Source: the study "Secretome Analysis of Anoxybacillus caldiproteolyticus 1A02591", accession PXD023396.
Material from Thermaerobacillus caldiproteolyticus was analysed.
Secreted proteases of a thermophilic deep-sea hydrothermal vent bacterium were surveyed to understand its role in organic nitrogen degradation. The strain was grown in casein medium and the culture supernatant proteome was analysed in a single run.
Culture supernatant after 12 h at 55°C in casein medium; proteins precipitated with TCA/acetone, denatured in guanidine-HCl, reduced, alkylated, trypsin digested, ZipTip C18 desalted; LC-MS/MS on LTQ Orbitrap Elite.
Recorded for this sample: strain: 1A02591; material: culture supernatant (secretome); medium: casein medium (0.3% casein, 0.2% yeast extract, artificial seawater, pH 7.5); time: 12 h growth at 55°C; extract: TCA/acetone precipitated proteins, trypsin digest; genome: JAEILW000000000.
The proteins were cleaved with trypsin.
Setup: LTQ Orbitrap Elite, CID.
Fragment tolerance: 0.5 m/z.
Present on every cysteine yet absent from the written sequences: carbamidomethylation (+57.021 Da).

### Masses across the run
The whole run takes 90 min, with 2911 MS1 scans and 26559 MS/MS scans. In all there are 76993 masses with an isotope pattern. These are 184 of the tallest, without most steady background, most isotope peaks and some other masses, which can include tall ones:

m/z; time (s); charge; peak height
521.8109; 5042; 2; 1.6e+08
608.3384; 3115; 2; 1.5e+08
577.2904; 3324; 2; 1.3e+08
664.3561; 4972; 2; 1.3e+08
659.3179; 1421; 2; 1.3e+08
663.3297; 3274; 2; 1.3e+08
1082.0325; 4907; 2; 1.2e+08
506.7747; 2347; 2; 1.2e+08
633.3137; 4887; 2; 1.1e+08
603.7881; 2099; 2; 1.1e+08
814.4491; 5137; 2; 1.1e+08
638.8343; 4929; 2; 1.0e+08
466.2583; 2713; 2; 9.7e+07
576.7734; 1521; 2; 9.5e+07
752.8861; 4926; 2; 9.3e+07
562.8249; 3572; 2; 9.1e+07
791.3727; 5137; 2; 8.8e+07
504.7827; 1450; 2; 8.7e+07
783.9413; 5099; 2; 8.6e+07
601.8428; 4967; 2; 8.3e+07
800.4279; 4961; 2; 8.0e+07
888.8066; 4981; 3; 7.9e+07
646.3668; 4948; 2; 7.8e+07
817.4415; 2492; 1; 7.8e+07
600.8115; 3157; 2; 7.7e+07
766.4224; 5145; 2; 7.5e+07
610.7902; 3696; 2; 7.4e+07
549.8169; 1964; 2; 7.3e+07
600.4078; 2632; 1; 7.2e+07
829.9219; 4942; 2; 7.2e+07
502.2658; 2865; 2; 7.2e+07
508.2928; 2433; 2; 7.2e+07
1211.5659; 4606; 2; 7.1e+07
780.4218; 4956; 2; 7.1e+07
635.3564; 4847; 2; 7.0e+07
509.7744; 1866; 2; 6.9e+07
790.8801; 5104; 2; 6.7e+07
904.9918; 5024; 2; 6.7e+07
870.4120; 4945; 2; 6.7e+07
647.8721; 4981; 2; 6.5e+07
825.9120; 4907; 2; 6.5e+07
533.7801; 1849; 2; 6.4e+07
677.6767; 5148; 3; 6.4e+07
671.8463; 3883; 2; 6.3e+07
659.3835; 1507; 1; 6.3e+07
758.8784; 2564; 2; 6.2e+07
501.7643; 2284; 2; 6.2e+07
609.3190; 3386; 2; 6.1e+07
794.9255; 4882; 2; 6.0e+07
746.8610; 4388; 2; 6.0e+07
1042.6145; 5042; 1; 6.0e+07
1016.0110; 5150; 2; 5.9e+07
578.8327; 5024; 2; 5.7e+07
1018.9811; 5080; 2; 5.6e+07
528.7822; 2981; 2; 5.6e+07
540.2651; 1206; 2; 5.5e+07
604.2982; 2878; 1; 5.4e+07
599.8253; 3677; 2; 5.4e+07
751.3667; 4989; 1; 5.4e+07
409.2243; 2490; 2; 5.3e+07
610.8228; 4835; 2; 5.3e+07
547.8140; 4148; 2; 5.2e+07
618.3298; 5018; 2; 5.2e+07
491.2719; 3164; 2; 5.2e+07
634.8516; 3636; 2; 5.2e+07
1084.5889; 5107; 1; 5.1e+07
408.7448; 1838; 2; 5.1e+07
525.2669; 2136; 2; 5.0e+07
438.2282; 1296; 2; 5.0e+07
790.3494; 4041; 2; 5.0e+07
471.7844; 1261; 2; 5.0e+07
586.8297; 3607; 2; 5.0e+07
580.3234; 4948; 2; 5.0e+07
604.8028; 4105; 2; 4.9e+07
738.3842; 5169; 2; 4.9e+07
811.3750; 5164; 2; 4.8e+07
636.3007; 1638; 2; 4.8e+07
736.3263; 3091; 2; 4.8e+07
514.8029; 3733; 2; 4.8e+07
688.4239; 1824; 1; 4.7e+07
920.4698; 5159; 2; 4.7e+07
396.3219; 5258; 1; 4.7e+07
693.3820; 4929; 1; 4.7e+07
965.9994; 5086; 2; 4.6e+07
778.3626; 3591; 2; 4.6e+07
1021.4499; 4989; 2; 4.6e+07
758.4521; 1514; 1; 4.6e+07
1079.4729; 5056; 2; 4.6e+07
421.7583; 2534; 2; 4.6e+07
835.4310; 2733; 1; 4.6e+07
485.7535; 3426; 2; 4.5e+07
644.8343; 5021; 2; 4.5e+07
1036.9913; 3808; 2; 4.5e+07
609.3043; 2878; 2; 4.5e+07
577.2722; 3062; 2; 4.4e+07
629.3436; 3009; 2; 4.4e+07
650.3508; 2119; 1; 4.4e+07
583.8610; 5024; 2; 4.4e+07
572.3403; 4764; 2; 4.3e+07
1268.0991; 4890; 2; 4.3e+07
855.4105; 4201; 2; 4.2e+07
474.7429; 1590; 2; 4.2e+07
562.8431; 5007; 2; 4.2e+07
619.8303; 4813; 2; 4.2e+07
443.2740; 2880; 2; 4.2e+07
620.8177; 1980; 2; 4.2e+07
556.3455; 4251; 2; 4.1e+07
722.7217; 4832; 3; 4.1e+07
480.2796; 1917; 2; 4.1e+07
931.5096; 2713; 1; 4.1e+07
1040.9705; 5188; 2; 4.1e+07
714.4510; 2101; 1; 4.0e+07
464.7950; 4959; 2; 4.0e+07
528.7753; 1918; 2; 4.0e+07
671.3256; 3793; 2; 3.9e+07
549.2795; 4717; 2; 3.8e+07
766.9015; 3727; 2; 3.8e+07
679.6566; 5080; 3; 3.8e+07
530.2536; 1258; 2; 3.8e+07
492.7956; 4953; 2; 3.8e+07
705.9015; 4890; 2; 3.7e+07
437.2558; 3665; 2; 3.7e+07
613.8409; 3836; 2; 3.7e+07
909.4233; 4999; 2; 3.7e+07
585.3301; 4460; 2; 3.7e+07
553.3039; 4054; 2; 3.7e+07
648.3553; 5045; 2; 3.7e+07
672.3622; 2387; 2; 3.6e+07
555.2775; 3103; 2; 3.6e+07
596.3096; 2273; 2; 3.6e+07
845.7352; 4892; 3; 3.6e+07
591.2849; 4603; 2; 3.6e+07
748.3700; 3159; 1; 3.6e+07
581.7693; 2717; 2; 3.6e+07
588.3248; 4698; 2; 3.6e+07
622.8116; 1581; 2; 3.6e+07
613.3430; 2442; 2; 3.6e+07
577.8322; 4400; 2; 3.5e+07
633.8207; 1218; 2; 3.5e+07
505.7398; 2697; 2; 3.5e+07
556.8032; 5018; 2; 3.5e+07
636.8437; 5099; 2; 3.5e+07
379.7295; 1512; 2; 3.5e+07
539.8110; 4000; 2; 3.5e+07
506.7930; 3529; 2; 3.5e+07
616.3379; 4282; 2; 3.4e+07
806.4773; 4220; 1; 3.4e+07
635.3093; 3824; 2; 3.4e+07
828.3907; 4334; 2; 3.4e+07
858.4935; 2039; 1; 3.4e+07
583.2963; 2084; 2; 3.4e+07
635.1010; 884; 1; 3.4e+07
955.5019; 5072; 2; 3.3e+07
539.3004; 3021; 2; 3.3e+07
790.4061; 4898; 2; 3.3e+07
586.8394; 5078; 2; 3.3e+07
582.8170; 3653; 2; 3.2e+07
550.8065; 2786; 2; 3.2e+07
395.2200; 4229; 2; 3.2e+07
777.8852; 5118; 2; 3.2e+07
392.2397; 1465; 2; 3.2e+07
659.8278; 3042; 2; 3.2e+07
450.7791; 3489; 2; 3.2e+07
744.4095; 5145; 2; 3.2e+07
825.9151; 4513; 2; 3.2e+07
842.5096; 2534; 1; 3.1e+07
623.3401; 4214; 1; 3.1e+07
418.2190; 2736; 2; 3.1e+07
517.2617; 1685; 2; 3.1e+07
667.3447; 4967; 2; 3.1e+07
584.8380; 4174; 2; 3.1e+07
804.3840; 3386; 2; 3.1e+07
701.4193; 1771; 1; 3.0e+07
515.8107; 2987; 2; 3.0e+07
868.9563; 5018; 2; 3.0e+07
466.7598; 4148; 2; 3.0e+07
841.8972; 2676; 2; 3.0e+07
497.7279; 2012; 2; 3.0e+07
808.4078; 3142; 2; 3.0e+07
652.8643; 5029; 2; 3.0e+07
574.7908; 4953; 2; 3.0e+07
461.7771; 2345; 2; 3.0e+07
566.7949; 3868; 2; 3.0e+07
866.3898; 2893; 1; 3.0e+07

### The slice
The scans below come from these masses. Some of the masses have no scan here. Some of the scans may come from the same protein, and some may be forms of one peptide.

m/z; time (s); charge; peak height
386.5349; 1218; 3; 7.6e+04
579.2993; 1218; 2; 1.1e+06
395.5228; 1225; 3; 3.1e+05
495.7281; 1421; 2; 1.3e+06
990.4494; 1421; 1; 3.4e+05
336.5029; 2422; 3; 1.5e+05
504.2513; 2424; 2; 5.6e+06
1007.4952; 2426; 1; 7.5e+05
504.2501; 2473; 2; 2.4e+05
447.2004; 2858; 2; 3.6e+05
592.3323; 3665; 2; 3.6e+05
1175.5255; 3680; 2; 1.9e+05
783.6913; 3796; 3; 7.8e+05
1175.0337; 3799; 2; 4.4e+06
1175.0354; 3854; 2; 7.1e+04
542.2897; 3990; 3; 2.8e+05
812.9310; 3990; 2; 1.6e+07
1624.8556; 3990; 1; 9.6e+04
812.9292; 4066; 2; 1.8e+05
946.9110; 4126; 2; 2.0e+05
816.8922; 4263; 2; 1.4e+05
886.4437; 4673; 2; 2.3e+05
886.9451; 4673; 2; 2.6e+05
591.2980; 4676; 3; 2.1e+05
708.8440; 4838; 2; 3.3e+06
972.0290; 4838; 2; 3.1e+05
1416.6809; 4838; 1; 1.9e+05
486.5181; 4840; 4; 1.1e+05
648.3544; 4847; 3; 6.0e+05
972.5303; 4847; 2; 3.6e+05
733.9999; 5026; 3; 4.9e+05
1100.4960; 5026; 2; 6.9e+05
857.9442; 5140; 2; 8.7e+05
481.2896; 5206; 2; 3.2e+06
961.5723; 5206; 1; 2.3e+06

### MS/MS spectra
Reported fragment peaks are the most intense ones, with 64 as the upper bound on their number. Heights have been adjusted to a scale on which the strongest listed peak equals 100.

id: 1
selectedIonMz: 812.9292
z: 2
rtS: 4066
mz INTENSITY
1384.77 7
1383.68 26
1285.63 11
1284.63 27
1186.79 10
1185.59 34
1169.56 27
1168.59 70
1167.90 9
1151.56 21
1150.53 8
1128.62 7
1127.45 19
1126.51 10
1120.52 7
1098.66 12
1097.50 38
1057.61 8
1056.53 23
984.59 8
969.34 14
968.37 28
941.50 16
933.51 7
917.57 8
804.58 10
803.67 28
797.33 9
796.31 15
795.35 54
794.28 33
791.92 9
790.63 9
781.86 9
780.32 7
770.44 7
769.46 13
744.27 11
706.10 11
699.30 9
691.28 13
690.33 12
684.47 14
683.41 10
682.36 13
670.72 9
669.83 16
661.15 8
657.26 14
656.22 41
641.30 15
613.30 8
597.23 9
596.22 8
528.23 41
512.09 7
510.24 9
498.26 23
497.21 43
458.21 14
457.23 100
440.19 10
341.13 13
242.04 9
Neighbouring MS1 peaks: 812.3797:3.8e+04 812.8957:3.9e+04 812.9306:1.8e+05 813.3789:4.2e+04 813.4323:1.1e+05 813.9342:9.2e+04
Proposed sequence: IQVVEDGNELAPNVK - firm
Source protein: Uncharacterized protein (HNR31_000667, A0A7V9Z4S7, Thermaerobacillus caldiproteolyticus)
Explained peaks: y4 457.23, y5 528.23, y6 641.30, y9 941.50, y10 1056.53, y11 1185.59, y12 1284.63, y13 1383.68, b2 242.04, b3 341.13, b6 684.47, b9 984.59, b10 1097.50, b11 1168.59, y5-H2O 510.24, b11-H2O 1150.53, b11-NH3 1151.56, b4 or y4-NH3 440.19, y4 iso1 458.21, y10 iso1 1057.61, b10 iso1 1098.66, b11 iso1 1169.56, y11 iso1 1186.79, y12 iso1 1285.63, y13 iso1 1384.77

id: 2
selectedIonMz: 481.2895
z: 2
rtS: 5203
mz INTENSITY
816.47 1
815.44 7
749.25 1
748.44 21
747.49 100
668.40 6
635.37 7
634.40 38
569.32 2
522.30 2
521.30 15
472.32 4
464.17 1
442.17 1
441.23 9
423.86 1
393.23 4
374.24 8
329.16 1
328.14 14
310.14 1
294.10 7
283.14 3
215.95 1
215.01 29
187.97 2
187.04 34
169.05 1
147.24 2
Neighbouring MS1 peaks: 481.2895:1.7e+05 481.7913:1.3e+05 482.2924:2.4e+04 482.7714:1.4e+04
Proposed sequence: DVLLQVFK - firm
Source protein: Uncharacterized protein (HNR31_000667, A0A7V9Z4S7, Thermaerobacillus caldiproteolyticus)
Explained peaks: y2 294.10, y3 393.23, y4 521.30, y5 634.40, y6 747.49, y6^2 374.24, b2 215.01, b3 328.14, b4 441.23, b5 569.32, b6 668.40, b7 815.44, b3-H2O 310.14, a2 187.04, parent-H2O^2 472.32, b4 iso1 442.17, y4 iso1 522.30, y5 iso1 635.37, y6 iso1 748.44, b7 iso1 816.47

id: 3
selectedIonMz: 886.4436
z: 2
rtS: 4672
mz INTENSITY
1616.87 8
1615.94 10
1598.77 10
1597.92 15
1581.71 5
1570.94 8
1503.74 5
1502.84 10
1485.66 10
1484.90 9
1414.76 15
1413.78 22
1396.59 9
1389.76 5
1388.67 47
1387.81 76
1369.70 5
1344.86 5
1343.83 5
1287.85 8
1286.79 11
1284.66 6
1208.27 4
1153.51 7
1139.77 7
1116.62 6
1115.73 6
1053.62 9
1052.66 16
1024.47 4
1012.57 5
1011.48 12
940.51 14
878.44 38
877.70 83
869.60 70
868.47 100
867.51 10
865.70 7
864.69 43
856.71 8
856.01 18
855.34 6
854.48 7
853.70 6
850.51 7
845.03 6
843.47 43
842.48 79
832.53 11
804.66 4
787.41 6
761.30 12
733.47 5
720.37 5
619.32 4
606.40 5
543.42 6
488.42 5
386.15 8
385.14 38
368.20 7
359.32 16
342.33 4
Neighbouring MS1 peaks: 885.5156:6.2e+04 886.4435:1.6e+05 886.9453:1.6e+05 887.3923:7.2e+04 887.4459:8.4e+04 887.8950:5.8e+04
Proposed sequence: RIDTFQAGYTMEALR - firm
Source protein: Uncharacterized protein (HNR31_000667, A0A7V9Z4S7, Thermaerobacillus caldiproteolyticus)
Explained peaks: y3 359.32, y4 488.42, y5 619.32, y6 720.37, y8 940.51, y9 1011.48, y10 1139.77, y11 1286.79, y12 1387.81, y13 1502.84, y14 1615.94, b3 385.14, b6 761.30, b7 832.53, b9 1052.66, b11 1284.66, b12 1413.78, b13 1484.90, b14 1597.92, y3-NH3 342.33, y12-H2O 1369.70, b3-NH3 368.20, a6 733.47, parent-H2O^2 877.70, b3 iso1 386.15, y9 iso1 1012.57, b9 iso1 1053.62, y11 iso1 1287.85, y12 iso1 1388.67, b12 iso1 1414.76, y13 iso1 1503.74, b14 iso1 1598.77, y14 iso1 1616.87

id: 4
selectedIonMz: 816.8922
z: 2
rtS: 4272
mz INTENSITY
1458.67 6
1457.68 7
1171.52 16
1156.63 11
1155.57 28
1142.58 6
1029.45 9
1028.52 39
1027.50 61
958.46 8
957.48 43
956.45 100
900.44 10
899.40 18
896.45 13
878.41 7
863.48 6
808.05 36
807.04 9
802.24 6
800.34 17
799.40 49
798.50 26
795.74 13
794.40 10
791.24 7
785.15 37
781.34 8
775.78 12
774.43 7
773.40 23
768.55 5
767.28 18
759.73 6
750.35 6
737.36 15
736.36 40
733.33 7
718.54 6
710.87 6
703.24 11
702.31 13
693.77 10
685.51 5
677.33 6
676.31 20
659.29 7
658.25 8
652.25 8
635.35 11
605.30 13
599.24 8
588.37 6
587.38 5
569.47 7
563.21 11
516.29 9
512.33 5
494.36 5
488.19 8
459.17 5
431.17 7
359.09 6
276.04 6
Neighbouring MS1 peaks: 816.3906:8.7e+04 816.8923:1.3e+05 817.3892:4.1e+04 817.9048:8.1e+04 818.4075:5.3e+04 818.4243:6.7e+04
Proposed sequence: IDTFQAGYTM[Oxidation]EALR at M+1 - firm
Source protein: Uncharacterized protein (HNR31_000667, A0A7V9Z4S7, Thermaerobacillus caldiproteolyticus)
Explained peaks: y4 488.19, y5 635.35, y6 736.36, y7 899.40, y8 956.45, y9 1027.50, y10 1155.57, y12^2 702.31, b5 605.30, b6 676.31, b7 733.33, b8 896.45, b13 1457.68, b4-H2O 459.17, b5-H2O 587.38, b5-NH3 588.37, b6-H2O 658.25, b8-H2O 878.41, b6 iso1 677.33, y6 iso1 737.36, y7 iso1 900.44, y8 iso1 957.48, y9 iso1 1028.52, y10 iso1 1156.63, b13 iso1 1458.67

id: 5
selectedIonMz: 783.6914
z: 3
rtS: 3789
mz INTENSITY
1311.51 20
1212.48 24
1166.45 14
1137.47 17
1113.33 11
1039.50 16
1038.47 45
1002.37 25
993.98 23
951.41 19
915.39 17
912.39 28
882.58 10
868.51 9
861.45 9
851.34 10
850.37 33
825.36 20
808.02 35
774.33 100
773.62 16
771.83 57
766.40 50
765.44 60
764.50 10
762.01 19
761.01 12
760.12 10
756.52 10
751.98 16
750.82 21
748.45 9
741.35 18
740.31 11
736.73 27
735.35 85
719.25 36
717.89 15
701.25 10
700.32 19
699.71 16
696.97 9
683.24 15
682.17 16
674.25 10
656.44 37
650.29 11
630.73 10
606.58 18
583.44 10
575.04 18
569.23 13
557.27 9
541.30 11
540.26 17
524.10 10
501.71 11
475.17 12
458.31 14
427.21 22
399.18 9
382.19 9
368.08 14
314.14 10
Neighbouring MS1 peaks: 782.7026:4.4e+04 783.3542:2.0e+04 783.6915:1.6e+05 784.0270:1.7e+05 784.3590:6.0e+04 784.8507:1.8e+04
Proposed sequence: ENLDNNPSNDVVSTDPYSVNR - good
Source protein: Uncharacterized protein (HNR31_000667, A0A7V9Z4S7, Thermaerobacillus caldiproteolyticus)
Explained peaks: y4 475.17, y6 735.35, y7 850.37, y8 951.41, y9 1038.47, y10 1137.47, y15^2 825.36, y16^2 882.58, b10 1113.33, b10^2 557.27, b11 1212.48, b12 1311.51, b12^2 656.44, b13^2 699.71, b14^2 750.82, b15^2 808.02, b14-H2O^2 741.35, y10^2 or b5-NH3 569.23, y7 iso1 851.34, y9 iso1 1039.50

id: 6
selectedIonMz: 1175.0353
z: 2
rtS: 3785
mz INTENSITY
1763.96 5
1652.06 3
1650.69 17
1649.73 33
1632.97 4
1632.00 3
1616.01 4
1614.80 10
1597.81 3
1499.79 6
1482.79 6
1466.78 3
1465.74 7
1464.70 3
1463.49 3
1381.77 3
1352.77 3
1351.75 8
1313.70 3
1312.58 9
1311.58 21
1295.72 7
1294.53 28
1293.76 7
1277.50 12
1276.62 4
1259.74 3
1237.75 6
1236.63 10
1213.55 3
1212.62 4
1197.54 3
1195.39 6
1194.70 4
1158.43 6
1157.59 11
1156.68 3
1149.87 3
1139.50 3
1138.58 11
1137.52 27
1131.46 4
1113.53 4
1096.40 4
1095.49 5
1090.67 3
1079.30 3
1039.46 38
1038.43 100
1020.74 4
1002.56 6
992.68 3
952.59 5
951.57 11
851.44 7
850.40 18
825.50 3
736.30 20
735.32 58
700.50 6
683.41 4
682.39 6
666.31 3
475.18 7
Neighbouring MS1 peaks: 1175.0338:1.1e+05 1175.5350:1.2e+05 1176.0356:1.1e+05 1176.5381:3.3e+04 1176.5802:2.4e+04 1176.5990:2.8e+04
The same neutral mass as scan 5, at another charge and at about the same time. Recurring here: scan 5's b12, y4, y6, y7, y8, y9, y10 and y15^2.
Proposed sequence: ENLDNNPSNDVVSTDPYSVNR - firm
Source protein: Uncharacterized protein (HNR31_000667, A0A7V9Z4S7, Thermaerobacillus caldiproteolyticus)
Explained peaks: y4 475.18, y6 735.32, y7 850.40, y8 951.57, y9 1038.43, y10 1137.52, y11 1236.63, y12 1351.75, y13 1465.74, y15 1649.73, y15^2 825.50, y16 1763.96, b10 1113.53, b11 1212.62, b12 1311.58, b14 1499.79, b15 1614.80, b6-H2O 682.39, b10-H2O 1095.49, b11-NH3 1195.39, b12-NH3 1294.53, y6 iso1 736.30, y7 iso1 851.44, y8 iso1 952.59, y9 iso1 1039.46, y10 iso1 1138.58, b11 iso1 1213.55, y11 iso1 1237.75, b12-NH3 iso1 1295.72, b12 iso1 1312.58, y12 iso1 1352.77, y13 iso1 1466.78, y15 iso1 1650.69

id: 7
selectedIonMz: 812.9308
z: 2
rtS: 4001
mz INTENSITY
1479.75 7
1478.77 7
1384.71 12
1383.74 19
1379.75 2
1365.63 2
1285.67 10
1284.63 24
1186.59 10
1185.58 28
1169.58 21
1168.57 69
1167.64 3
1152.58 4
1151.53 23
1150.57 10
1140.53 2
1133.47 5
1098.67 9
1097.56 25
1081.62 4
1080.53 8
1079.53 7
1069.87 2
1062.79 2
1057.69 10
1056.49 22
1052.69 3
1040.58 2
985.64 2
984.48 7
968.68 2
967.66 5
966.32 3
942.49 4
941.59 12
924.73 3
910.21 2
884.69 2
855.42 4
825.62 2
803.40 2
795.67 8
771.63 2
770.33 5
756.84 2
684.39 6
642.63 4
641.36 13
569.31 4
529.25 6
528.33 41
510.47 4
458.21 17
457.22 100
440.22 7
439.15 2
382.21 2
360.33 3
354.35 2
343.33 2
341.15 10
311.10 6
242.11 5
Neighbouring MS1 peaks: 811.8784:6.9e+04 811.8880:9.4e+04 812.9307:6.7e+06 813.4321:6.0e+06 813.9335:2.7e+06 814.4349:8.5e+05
The same precursor as scan 1. Recurring here: that scan's y4, y5, y6, y9, y10, y11, y12 and y13.
Proposed sequence: IQVVEDGNELAPNVK - firm
Source protein: Uncharacterized protein (HNR31_000667, A0A7V9Z4S7, Thermaerobacillus caldiproteolyticus)
Explained peaks: y3 360.33, y4 457.22, y5 528.33, y6 641.36, y7 770.33, y9 941.59, y10 1056.49, y11 1185.58, y12 1284.63, y13 1383.74, b2 242.11, b3 341.15, b5 569.31, b6 684.39, b8 855.42, b9 984.48, b10 1097.56, b11 1168.57, b13 1379.75, b14 1478.77, y11-H2O 1167.64, y13-H2O 1365.63, b10-H2O 1079.53, b10-NH3 1080.53, b11-H2O 1150.57, b11-NH3 1151.53, a11 1140.53, y4 iso1 458.21, y5 iso1 529.25, y9 iso1 942.49, b9 iso1 985.64, b10-NH3 iso1 1081.62, b10 iso1 1098.67, b11-NH3 iso1 1152.58, b11 iso1 1169.58, y11 iso1 1186.59, y12 iso1 1285.67, y13 iso1 1384.71, b14 iso1 1479.75

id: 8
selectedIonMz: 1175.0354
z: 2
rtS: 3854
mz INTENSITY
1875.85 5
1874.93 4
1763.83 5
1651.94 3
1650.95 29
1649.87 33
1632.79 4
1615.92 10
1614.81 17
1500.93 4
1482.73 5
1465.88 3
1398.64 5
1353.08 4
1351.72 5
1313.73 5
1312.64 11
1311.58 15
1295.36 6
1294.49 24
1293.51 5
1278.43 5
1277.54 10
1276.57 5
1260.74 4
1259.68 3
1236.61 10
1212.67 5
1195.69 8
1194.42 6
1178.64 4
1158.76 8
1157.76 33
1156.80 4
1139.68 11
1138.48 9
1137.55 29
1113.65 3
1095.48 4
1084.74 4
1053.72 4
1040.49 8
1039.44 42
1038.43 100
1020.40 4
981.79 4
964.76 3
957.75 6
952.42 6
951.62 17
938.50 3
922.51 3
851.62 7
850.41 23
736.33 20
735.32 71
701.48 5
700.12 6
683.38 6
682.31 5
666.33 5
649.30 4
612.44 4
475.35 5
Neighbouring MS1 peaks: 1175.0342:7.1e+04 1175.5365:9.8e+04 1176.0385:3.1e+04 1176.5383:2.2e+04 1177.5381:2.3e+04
The same precursor as scan 6. The peaks in common include that scan's y8, y9, y10, y11, y12, y13, y15 and y16.
Proposed sequence: ENLDNNPSNDVVSTDPYSVNR - firm
Source protein: Uncharacterized protein (HNR31_000667, A0A7V9Z4S7, Thermaerobacillus caldiproteolyticus)
Explained peaks: y4 475.35, y6 735.32, y7 850.41, y8 951.62, y9 1038.43, y10 1137.55, y11 1236.61, y12 1351.72, y13 1465.88, y15 1649.87, y16 1763.83, y19^2 1053.72, b6 700.12, b11 1212.67, b12 1311.58, b13 1398.64, b15 1614.81, b17 1874.93, y9-H2O 1020.40, y15-NH3 1632.79, b6-H2O 682.31, b6-NH3 683.38, b10-H2O 1095.48, b11-H2O 1194.42, b12-H2O 1293.51, b12-NH3 1294.49, b14-NH3 1482.73, y6 iso1 736.33, y8 iso1 952.42, y9 iso1 1039.44, y10 iso1 1138.48, b12-NH3 iso1 1295.36, b12 iso1 1312.64, b15 iso1 1615.92, y15 iso1 1650.95, b17 iso1 1875.85

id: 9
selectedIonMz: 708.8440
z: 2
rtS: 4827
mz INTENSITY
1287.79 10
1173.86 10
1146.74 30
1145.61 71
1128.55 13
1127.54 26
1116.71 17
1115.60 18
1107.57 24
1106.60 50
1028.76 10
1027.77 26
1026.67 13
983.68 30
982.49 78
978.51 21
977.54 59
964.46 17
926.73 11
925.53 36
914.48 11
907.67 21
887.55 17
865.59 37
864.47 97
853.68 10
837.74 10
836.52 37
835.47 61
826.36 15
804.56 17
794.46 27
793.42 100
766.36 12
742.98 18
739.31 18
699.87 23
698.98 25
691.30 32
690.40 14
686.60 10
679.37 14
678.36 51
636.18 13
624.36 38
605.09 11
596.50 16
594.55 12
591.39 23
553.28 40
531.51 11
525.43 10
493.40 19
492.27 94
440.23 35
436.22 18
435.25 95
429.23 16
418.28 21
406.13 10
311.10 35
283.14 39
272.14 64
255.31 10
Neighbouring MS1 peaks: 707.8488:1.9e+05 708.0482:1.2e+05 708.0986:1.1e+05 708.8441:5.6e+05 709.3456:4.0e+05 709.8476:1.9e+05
Proposed sequence: FYELADSVGYPR - firm
Source protein: Uncharacterized protein (HNR31_000667, A0A7V9Z4S7, Thermaerobacillus caldiproteolyticus)
Explained peaks: y2 272.14, y3 435.25, y4 492.27, y5 591.39, y6 678.36, y7 793.42, y8 864.47, y9 977.54, y10 1106.60, b2 311.10, b3 440.23, b4 553.28, b5 624.36, b6 739.31, b7 826.36, b8 925.53, b9 982.49, b10 1145.61, y3-NH3 418.28, b9-H2O 964.46, b10-H2O 1127.54, a2 283.14, y3 iso1 436.22, y4 iso1 493.40, y6 iso1 679.37, y7 iso1 794.46, y8 iso1 865.59, y9 iso1 978.51, b9 iso1 983.68, y10 iso1 1107.57, b10-H2O iso1 1128.55, b10 iso1 1146.74

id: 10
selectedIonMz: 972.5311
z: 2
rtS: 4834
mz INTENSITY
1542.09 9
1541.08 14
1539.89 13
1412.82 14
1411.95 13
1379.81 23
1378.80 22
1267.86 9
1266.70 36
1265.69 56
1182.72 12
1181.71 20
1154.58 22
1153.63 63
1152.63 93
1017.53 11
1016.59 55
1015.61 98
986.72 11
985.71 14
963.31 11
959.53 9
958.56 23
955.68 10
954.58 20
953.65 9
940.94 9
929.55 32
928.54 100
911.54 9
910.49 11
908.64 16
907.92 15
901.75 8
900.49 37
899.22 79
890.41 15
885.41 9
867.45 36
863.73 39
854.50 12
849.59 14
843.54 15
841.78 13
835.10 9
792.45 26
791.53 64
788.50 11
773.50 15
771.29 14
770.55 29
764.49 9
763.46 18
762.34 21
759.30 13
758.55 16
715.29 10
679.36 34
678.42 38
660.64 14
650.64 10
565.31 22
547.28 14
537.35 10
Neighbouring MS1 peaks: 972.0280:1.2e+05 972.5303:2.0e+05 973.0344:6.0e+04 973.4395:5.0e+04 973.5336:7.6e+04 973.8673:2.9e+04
Proposed sequence: SGLGLHLIHGPVTEQWAK at M+1 - firm
Source protein: Uncharacterized protein (HNR31_000667, A0A7V9Z4S7, Thermaerobacillus caldiproteolyticus)
Explained peaks: y6 762.34, y8 958.56, y9 1015.61, y10 1152.63, y11 1265.69, y12 1378.80, y13^2 758.55, y16^2 900.49, b6 565.31, b7 678.42, b8 791.53, b9 928.54, b10 985.71, b12 1181.71, b15 1539.89, b15^2 770.55, b16^2 863.73, b17^2 899.22, b6-H2O 547.28, b8-H2O 773.50, b9-H2O 910.49, a6 537.35, y15^2 or y7-H2O 843.54, parent-H2O^2 963.31, b8 iso1 792.45, b9 iso1 929.55, y8 iso1 959.53, b10 iso1 986.72, y9 iso1 1016.59, y10 iso1 1153.63, b12 iso1 1182.72, y11 iso1 1266.70, y12 iso1 1379.81, b15 iso1 1541.08

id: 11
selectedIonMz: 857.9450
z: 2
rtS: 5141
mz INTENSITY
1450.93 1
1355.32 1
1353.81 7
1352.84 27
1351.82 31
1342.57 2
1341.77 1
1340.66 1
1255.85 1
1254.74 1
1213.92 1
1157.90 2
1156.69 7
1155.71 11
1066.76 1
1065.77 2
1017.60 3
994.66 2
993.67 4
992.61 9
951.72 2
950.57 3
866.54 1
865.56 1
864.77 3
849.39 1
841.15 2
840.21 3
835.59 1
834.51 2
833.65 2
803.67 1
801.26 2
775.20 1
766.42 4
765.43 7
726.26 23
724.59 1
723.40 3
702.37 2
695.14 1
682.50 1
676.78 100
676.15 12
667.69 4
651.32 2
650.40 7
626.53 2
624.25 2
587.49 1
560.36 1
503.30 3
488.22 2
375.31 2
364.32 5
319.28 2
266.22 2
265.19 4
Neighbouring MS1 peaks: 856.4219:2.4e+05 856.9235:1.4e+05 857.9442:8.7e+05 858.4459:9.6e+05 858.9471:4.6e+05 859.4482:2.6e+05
Proposed sequence: TYVPVYQVDFQSLR - firm
Source protein: Uncharacterized protein (HNR31_000667, A0A7V9Z4S7, Thermaerobacillus caldiproteolyticus)
Explained peaks: y3 375.31, y4 503.30, y5 650.40, y6 765.43, y8 992.61, y9 1155.71, y11 1351.82, y11^2 676.78, y12^2 726.26, b2 265.19, b3 364.32, b6 723.40, b8 950.57, y5 iso1 651.32, b6 iso1 724.59, y6 iso1 766.42, b8 iso1 951.72, y8 iso1 993.67, y9 iso1 1156.69, y11 iso1 1352.84

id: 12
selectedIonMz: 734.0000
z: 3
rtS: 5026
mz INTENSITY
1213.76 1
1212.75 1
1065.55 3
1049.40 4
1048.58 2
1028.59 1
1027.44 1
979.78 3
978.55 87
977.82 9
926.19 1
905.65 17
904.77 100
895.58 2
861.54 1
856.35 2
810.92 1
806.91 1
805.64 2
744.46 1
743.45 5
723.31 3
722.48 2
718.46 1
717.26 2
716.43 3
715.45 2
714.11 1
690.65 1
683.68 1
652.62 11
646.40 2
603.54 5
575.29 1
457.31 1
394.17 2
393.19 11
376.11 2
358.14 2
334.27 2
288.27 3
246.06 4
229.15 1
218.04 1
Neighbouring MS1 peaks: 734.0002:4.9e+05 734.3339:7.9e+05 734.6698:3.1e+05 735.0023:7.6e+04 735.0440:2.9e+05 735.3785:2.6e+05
Proposed sequence: NMFPTMIEYASGDPHYAQK - firm
Source protein: Uncharacterized protein (HNR31_000667, A0A7V9Z4S7, Thermaerobacillus caldiproteolyticus)
Explained peaks: y6 743.45, y15^2 856.35, y16^2 904.77, y16^3 603.54, y17^2 977.82, y17^3 652.62, b2 246.06, b3 393.19, b6 722.48, y16-H2O^2 895.58, b3-NH3 376.11, b3 iso1 394.17, y6 iso1 744.46

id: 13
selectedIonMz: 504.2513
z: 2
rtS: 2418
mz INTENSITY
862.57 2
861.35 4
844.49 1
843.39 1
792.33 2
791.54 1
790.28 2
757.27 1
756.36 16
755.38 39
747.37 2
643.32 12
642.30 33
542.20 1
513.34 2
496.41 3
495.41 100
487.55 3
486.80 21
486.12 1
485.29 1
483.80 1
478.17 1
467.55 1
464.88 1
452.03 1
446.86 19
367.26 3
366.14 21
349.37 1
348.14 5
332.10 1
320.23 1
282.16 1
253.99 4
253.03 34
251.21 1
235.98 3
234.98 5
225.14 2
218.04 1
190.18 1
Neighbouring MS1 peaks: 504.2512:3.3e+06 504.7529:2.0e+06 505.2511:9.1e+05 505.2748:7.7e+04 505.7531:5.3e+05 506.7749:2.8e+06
Proposed sequence: DHLFYNAK - firm
Source protein: Uncharacterized protein (HNR31_000667, A0A7V9Z4S7, Thermaerobacillus caldiproteolyticus)
Explained peaks: y5 642.30, y6 755.38, y7^2 446.86, b2 253.03, b3 366.14, b7 861.35, b2-H2O 234.98, b3-H2O 348.14, parent-H2O^2 495.41, b3 iso1 367.26, y5 iso1 643.32, y6 iso1 756.36

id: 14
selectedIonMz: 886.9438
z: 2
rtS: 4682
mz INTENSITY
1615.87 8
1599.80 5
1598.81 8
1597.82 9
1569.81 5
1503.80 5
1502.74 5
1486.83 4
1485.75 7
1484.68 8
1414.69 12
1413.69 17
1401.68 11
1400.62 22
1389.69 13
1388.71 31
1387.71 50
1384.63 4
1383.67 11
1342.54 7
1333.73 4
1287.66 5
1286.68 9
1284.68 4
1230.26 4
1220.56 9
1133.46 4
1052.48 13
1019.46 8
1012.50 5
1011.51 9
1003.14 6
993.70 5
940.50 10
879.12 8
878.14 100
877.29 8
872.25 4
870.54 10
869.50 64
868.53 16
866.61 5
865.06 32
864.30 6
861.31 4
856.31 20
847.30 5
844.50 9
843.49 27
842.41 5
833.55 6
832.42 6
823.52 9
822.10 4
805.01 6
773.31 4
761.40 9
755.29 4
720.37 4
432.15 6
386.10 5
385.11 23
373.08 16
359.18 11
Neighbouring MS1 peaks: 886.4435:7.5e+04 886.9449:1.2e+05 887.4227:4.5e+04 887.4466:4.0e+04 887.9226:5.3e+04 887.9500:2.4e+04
Proposed sequence: RIDTFQAGYTMEALR at M+1 - firm
Source protein: Uncharacterized protein (HNR31_000667, A0A7V9Z4S7, Thermaerobacillus caldiproteolyticus)
Explained peaks: y3 359.18, y6 720.37, y8 940.50, y9 1011.51, y11 1286.68, y12 1387.71, y13 1502.74, y14 1615.87, b3 385.11, b6 761.40, b7 832.42, b9 1052.48, b11 1284.68, b12 1413.69, b14 1597.82, a14 1569.81, parent-H2O^2 877.29, b3 iso1 386.10, y9 iso1 1012.50, y11 iso1 1287.66, y12 iso1 1388.71, b12 iso1 1414.69, y13 iso1 1503.80

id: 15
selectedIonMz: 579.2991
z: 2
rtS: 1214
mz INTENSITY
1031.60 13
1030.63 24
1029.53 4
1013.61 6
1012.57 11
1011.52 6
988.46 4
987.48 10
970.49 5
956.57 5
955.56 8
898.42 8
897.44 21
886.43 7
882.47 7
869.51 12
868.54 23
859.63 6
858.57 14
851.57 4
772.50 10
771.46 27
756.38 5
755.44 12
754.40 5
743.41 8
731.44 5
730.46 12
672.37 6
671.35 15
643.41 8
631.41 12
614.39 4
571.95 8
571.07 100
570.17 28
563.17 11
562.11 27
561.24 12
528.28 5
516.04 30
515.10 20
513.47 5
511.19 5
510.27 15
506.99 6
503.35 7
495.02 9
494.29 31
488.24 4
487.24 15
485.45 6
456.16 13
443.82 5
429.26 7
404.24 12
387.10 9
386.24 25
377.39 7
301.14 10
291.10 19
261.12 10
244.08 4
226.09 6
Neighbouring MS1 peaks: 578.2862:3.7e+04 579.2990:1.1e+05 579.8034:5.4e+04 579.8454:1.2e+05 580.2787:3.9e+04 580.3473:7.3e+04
Proposed sequence: GITDQRPENK - firm
Source protein: Uncharacterized protein (HNR31_000667, A0A7V9Z4S7, Thermaerobacillus caldiproteolyticus)
Explained peaks: y2 261.12, y4 487.24, y6 771.46, y6^2 386.24, y7 886.43, y7^2 443.82, y8 987.48, y8^2 494.29, b5 515.10, b6 671.35, b8 897.44, b9 1011.52, y6-NH3 754.40, y8-NH3 970.49, parent-H2O^2 570.17, y4 iso1 488.24, b6 iso1 672.37, y6 iso1 772.50, b8 iso1 898.42, y8 iso1 988.46

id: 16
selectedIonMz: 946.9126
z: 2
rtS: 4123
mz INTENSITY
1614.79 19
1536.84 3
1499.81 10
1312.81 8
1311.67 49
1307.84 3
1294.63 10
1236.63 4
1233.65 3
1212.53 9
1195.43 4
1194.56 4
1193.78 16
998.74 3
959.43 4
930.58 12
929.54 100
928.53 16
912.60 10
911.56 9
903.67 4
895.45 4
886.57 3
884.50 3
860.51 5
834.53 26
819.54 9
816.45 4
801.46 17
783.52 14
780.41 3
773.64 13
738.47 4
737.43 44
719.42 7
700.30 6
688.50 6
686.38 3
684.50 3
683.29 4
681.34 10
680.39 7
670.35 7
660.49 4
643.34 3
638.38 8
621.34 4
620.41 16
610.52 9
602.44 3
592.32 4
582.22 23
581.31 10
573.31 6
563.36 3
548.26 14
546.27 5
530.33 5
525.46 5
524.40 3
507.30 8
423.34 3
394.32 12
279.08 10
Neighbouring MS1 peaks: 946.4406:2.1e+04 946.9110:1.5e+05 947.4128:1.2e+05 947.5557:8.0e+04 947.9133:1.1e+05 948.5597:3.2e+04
Compared with scan 5, this peptide measures about 456.24 Da lighter. The peaks in common include scan 5's b11 and b12. Shifted by that mass: that scan's y6 to 279.08 (y2 here), y7 to 394.32 (y3 here), y9 to 582.22 (y5 here), y10 to 681.34 (y6 here).
Proposed sequence: ENLDNNPSNDVVSTDPY - firm
Source protein: Uncharacterized protein (HNR31_000667, A0A7V9Z4S7, Thermaerobacillus caldiproteolyticus)
Explained peaks: y2 279.08, y3 394.32, y5 582.22, y6 681.34, y8 895.45, y11 1193.78, y12 1307.84, y14 1536.84, b6 700.30, b8 884.50, b9 998.74, b11 1212.53, b12 1311.67, b14 1499.81, b15 1614.79, b6-NH3 683.29, b12-NH3 1294.63, b12 iso1 1312.81

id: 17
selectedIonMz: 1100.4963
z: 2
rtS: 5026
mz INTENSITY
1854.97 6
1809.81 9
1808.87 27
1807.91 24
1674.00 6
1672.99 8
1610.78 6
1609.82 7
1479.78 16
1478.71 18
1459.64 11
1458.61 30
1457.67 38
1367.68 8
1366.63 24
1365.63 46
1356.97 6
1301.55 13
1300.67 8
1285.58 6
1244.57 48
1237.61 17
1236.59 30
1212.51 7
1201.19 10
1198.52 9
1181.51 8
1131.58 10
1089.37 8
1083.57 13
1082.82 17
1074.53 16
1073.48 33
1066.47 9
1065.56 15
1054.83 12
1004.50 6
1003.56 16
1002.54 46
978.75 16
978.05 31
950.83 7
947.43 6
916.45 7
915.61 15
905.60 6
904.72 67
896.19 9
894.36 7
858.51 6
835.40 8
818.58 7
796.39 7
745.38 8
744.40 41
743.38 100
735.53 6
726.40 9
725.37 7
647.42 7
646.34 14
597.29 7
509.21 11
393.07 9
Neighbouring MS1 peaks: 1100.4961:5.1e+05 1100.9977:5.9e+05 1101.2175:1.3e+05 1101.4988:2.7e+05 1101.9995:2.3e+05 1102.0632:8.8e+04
Same neutral mass as scan 12, in a different charge state and at about the same time. Recurring here: that scan's b3, y6, y16^2 and y17^2.
Proposed sequence: NMFPTMIEYASGDPHYAQK - firm
Source protein: Uncharacterized protein (HNR31_000667, A0A7V9Z4S7, Thermaerobacillus caldiproteolyticus)
Explained peaks: y4 509.21, y5 646.34, y6 743.38, y7 858.51, y8 915.61, y9 1002.54, y10 1073.48, y11 1236.59, y12 1365.63, y13 1478.71, y14 1609.82, y16 1807.91, y16^2 904.72, y17^2 978.05, b3 393.07, b7 835.40, b10 1198.52, b11 1285.58, b13 1457.67, b16 1854.97, y6-H2O 725.37, y6-NH3 726.40, y14-H2O^2 796.39, b8-NH3 947.43, b10-NH3 1181.51, y5 iso1 647.42, y6 iso1 744.40, y8 iso1 916.45, y9 iso1 1003.56, y10 iso1 1074.53, y11 iso1 1237.61, y12 iso1 1366.63, b13 iso1 1458.61, y13 iso1 1479.78, y14 iso1 1610.78, y16 iso1 1808.87

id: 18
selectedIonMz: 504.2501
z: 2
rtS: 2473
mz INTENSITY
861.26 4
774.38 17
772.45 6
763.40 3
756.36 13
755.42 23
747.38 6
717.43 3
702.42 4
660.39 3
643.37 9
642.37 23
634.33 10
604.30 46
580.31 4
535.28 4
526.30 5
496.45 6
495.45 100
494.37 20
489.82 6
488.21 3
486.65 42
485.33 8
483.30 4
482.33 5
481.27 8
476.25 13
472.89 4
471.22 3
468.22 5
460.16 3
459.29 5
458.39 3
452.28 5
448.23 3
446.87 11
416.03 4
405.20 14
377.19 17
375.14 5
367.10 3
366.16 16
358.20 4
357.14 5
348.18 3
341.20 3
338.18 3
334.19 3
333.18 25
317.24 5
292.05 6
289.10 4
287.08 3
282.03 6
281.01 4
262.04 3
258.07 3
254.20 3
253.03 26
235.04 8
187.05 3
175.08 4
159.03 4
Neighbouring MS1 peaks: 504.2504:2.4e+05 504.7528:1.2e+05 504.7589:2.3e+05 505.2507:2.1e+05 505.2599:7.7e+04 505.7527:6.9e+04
Same precursor as scan 13. Recurring here: that scan's b2, b3, y5, y6 and y7^2.
Proposed sequence: DHLFYNAK - firm
Source protein: Uncharacterized protein (HNR31_000667, A0A7V9Z4S7, Thermaerobacillus caldiproteolyticus)
Explained peaks: y5 642.37, y6 755.42, y7^2 446.87, b2 253.03, b3 366.16, b2-H2O 235.04, b3-H2O 348.18, b6-H2O 772.45, a3 338.18, parent-H2O^2 495.45, b3 iso1 367.10, y5 iso1 643.37, y6 iso1 756.36

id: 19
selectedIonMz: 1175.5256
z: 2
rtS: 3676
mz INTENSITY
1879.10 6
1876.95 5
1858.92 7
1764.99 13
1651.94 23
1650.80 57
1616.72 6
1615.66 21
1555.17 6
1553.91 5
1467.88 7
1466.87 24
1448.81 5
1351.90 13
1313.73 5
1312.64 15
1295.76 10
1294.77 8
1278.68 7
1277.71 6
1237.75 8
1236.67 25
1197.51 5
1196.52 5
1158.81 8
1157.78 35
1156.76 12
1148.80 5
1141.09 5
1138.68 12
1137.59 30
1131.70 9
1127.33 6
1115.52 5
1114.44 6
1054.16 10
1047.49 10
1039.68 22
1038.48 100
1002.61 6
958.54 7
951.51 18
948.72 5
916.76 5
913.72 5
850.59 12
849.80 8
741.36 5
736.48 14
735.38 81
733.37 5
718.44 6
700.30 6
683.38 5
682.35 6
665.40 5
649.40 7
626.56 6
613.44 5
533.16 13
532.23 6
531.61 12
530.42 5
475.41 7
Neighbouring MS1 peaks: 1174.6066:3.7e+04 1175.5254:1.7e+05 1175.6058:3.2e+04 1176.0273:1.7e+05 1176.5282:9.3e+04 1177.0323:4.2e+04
Compared with scan 8, this peptide measures about 0.98 Da heavier. The peaks in common include scan 8's y4, y6, y7, y8, y9, y10, y11 and y19^2.
Proposed sequence: ENLDNNPSN[Deamidated]DVVSTDPYSVNR - firm
Source protein: Uncharacterized protein (HNR31_000667, A0A7V9Z4S7, Thermaerobacillus caldiproteolyticus)
Explained peaks: y4 475.41, y6 735.38, y7 850.59, y8 951.51, y9 1038.48, y10 1137.59, y11 1236.67, y13 1466.87, y15 1650.80, y16 1764.99, y19^2 1054.16, b6 700.30, b10 1114.44, b12 1312.64, b15 1615.66, y6-NH3 718.44, y13-H2O 1448.81, b6-H2O 682.35, b11-NH3 1196.52, b17-NH3 1858.92, y6 iso1 736.48, b10 iso1 1115.52, y10 iso1 1138.68, y11 iso1 1237.75, b12 iso1 1313.73, y13 iso1 1467.88, b15 iso1 1616.72, y15 iso1 1651.94

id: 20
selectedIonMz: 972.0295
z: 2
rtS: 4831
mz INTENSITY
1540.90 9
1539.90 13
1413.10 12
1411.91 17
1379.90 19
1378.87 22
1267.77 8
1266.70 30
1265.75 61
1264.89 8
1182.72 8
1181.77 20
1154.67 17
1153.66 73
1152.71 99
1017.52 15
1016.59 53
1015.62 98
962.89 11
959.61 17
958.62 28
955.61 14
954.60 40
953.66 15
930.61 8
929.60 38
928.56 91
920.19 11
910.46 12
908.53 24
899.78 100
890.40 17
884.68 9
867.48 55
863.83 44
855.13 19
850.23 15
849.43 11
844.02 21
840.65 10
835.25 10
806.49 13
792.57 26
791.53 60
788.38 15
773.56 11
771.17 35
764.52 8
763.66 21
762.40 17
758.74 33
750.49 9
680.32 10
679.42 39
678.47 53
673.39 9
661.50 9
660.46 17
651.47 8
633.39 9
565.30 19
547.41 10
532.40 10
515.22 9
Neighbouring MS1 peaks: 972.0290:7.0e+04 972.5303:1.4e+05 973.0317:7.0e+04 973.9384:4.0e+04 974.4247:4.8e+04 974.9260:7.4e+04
Proposed sequence: SGLGLHLIHGPVTEQWAK - firm
Source protein: Uncharacterized protein (HNR31_000667, A0A7V9Z4S7, Thermaerobacillus caldiproteolyticus)
Explained peaks: y4 532.40, y6 762.40, y8 958.62, y9 1015.62, y10 1152.71, y11 1265.75, y11^2 633.39, y12 1378.87, y13^2 758.74, b6 565.30, b7 678.47, b8 791.53, b12 1181.77, b14 1411.91, b15 1539.90, b16^2 863.83, b6-H2O 547.41, b7-H2O 660.46, b8-H2O 773.56, b13-H2O 1264.89, a8 763.66, b9 or y17^2 928.56, b8 iso1 792.57, y8 iso1 959.61, y9 iso1 1016.59, y10 iso1 1153.66, b12 iso1 1182.72, y11 iso1 1266.70, y12 iso1 1379.90, b14 iso1 1413.10, b15 iso1 1540.90

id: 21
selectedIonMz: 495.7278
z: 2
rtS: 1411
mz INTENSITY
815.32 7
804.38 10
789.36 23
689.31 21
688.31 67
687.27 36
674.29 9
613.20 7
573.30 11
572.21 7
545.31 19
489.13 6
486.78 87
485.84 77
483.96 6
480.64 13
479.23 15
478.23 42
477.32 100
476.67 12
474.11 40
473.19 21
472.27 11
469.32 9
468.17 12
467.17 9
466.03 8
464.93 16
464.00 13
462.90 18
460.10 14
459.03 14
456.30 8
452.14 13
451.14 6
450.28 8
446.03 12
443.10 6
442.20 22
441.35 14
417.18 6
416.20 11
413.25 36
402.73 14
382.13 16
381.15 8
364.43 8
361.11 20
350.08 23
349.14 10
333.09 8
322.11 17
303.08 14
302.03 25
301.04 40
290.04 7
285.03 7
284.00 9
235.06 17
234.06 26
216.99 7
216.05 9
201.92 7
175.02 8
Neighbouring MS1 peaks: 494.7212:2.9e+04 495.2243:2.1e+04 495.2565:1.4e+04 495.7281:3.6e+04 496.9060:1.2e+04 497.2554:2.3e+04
Proposed sequence: SNDEALADR - firm
Source protein: Uncharacterized protein (HNR31_000667, A0A7V9Z4S7, Thermaerobacillus caldiproteolyticus)
Explained peaks: y1 175.02, y2 290.04, y3 361.11, y4 474.11, y5 545.31, y6 674.29, y7 789.36, y8^2 452.14, b2 201.92, b4 446.03, b6-NH3 613.20, a5 489.13, parent-H2O^2 486.78

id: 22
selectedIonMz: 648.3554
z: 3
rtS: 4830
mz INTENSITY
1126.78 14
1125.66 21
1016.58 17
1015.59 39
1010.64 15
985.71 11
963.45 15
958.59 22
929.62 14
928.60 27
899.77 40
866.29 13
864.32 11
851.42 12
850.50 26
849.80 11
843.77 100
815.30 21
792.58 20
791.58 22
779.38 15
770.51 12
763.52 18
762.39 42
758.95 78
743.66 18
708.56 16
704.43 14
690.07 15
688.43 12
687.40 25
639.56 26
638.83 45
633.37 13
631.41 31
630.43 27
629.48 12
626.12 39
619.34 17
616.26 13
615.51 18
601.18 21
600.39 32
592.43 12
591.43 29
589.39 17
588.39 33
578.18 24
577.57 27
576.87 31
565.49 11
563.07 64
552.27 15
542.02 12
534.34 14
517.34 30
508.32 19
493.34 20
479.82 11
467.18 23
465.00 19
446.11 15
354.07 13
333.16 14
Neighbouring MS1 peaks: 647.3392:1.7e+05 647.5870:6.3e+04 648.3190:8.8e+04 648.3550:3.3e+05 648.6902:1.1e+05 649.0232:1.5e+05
The same neutral mass as scan 20, at another charge and at about the same time. Shared peaks include scan 20's b8, y6, y8 and y9.
Proposed sequence: SGLGLHLIHGPVTEQWAK - firm
Source protein: Uncharacterized protein (HNR31_000667, A0A7V9Z4S7, Thermaerobacillus caldiproteolyticus)
Explained peaks: y6 762.39, y8 958.59, y8^2 479.82, y9 1015.59, y9^2 508.32, y10^2 576.87, y12^2 690.07, y14^2 815.30, y15^2 843.77, y15^3 563.07, b8 791.58, b9^2 465.00, b10 985.71, b10^2 493.34, b11^2 542.02, b12^2 591.43, b15^2 770.51, b9 or y17^2 928.60, y6 iso1 763.52, y9 iso1 1016.58

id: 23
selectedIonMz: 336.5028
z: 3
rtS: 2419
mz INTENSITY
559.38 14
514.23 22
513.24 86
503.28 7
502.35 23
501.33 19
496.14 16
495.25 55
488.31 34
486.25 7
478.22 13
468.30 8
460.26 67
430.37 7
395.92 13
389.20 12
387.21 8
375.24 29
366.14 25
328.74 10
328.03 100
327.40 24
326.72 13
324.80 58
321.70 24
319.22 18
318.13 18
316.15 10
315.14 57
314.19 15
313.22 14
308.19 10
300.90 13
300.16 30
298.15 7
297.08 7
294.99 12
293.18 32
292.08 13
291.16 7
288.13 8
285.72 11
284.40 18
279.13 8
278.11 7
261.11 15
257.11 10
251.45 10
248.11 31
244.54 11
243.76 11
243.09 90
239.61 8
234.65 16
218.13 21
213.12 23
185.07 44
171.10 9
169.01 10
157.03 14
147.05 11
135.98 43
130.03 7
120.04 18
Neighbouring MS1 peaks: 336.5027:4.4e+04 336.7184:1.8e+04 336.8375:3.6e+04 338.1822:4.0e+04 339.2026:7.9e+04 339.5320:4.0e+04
Proposed sequence: DHLFYNAK - good
Source protein: Uncharacterized protein (HNR31_000667, A0A7V9Z4S7, Thermaerobacillus caldiproteolyticus)
Explained peaks: y1 147.05, y2 218.13, y4 495.25, y4^2 248.11, y5^2 321.70, b3 366.14, b4 513.24, b4^2 257.11, b6^2 395.92, y1-NH3 130.03, y3-H2O 314.19, immonium F 120.04, immonium Y 135.98, y4 iso1 496.14, b4 iso1 514.23

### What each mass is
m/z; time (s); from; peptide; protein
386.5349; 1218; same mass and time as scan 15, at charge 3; GITDQRPENK; Uncharacterized protein (A0A7V9Z4S7)
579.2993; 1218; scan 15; GITDQRPENK; Uncharacterized protein (A0A7V9Z4S7)
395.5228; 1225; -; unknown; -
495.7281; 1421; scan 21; SNDEALADR; Uncharacterized protein (A0A7V9Z4S7)
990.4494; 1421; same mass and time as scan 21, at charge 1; SNDEALADR; Uncharacterized protein (A0A7V9Z4S7)
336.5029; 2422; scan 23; DHLFYNAK; Uncharacterized protein (A0A7V9Z4S7)
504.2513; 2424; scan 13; DHLFYNAK; Uncharacterized protein (A0A7V9Z4S7)
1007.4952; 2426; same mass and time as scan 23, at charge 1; DHLFYNAK; Uncharacterized protein (A0A7V9Z4S7)
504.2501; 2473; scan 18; DHLFYNAK; Uncharacterized protein (A0A7V9Z4S7)
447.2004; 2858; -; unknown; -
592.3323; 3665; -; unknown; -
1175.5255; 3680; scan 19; ENLDNNPSN[Deamidated]DVVSTDPYSVNR; Uncharacterized protein (A0A7V9Z4S7)
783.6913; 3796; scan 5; ENLDNNPSNDVVSTDPYSVNR; Uncharacterized protein (A0A7V9Z4S7)
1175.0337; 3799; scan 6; ENLDNNPSNDVVSTDPYSVNR; Uncharacterized protein (A0A7V9Z4S7)
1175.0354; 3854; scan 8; ENLDNNPSNDVVSTDPYSVNR; Uncharacterized protein (A0A7V9Z4S7)
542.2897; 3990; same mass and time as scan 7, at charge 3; IQVVEDGNELAPNVK; Uncharacterized protein (A0A7V9Z4S7)
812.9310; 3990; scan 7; IQVVEDGNELAPNVK; Uncharacterized protein (A0A7V9Z4S7)
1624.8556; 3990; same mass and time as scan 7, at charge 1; IQVVEDGNELAPNVK; Uncharacterized protein (A0A7V9Z4S7)
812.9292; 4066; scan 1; IQVVEDGNELAPNVK; Uncharacterized protein (A0A7V9Z4S7)
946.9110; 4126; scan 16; ENLDNNPSNDVVSTDPY; Uncharacterized protein (A0A7V9Z4S7)
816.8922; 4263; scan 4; IDTFQAGYTM[Oxidation]EALR at M+1; Uncharacterized protein (A0A7V9Z4S7)
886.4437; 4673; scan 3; RIDTFQAGYTMEALR; Uncharacterized protein (A0A7V9Z4S7)
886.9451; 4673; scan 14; RIDTFQAGYTMEALR at M+1; Uncharacterized protein (A0A7V9Z4S7)
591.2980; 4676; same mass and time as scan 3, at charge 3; RIDTFQAGYTMEALR; Uncharacterized protein (A0A7V9Z4S7)
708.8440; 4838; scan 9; FYELADSVGYPR; Uncharacterized protein (A0A7V9Z4S7)
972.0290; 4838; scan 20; SGLGLHLIHGPVTEQWAK; Uncharacterized protein (A0A7V9Z4S7)
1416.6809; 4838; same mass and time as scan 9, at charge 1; FYELADSVGYPR; Uncharacterized protein (A0A7V9Z4S7)
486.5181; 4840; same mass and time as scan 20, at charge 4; SGLGLHLIHGPVTEQWAK; Uncharacterized protein (A0A7V9Z4S7)
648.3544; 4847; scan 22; SGLGLHLIHGPVTEQWAK; Uncharacterized protein (A0A7V9Z4S7)
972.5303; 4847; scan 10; SGLGLHLIHGPVTEQWAK at M+1; Uncharacterized protein (A0A7V9Z4S7)
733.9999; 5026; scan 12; NMFPTMIEYASGDPHYAQK; Uncharacterized protein (A0A7V9Z4S7)
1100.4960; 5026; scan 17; NMFPTMIEYASGDPHYAQK; Uncharacterized protein (A0A7V9Z4S7)
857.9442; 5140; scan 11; TYVPVYQVDFQSLR; Uncharacterized protein (A0A7V9Z4S7)
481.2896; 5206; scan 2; DVLLQVFK; Uncharacterized protein (A0A7V9Z4S7)
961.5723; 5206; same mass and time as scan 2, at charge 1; DVLLQVFK; Uncharacterized protein (A0A7V9Z4S7)

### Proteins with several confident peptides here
- Scans 1, 2, 3, 4, 5, 6, 7, 8, 9, 10, 11, 12, 13, 14, 15, 16, 17, 18, 19, 20, 21, 22 and 23: 13 peptides of Uncharacterized protein (HNR31_000667, A0A7V9Z4S7, Thermaerobacillus caldiproteolyticus). These scans cover residues 117-134, 139-159, 165-183, 196-209, 292-299, 324-338, 364-373, 394-422 and 448-462 of its 693 residues.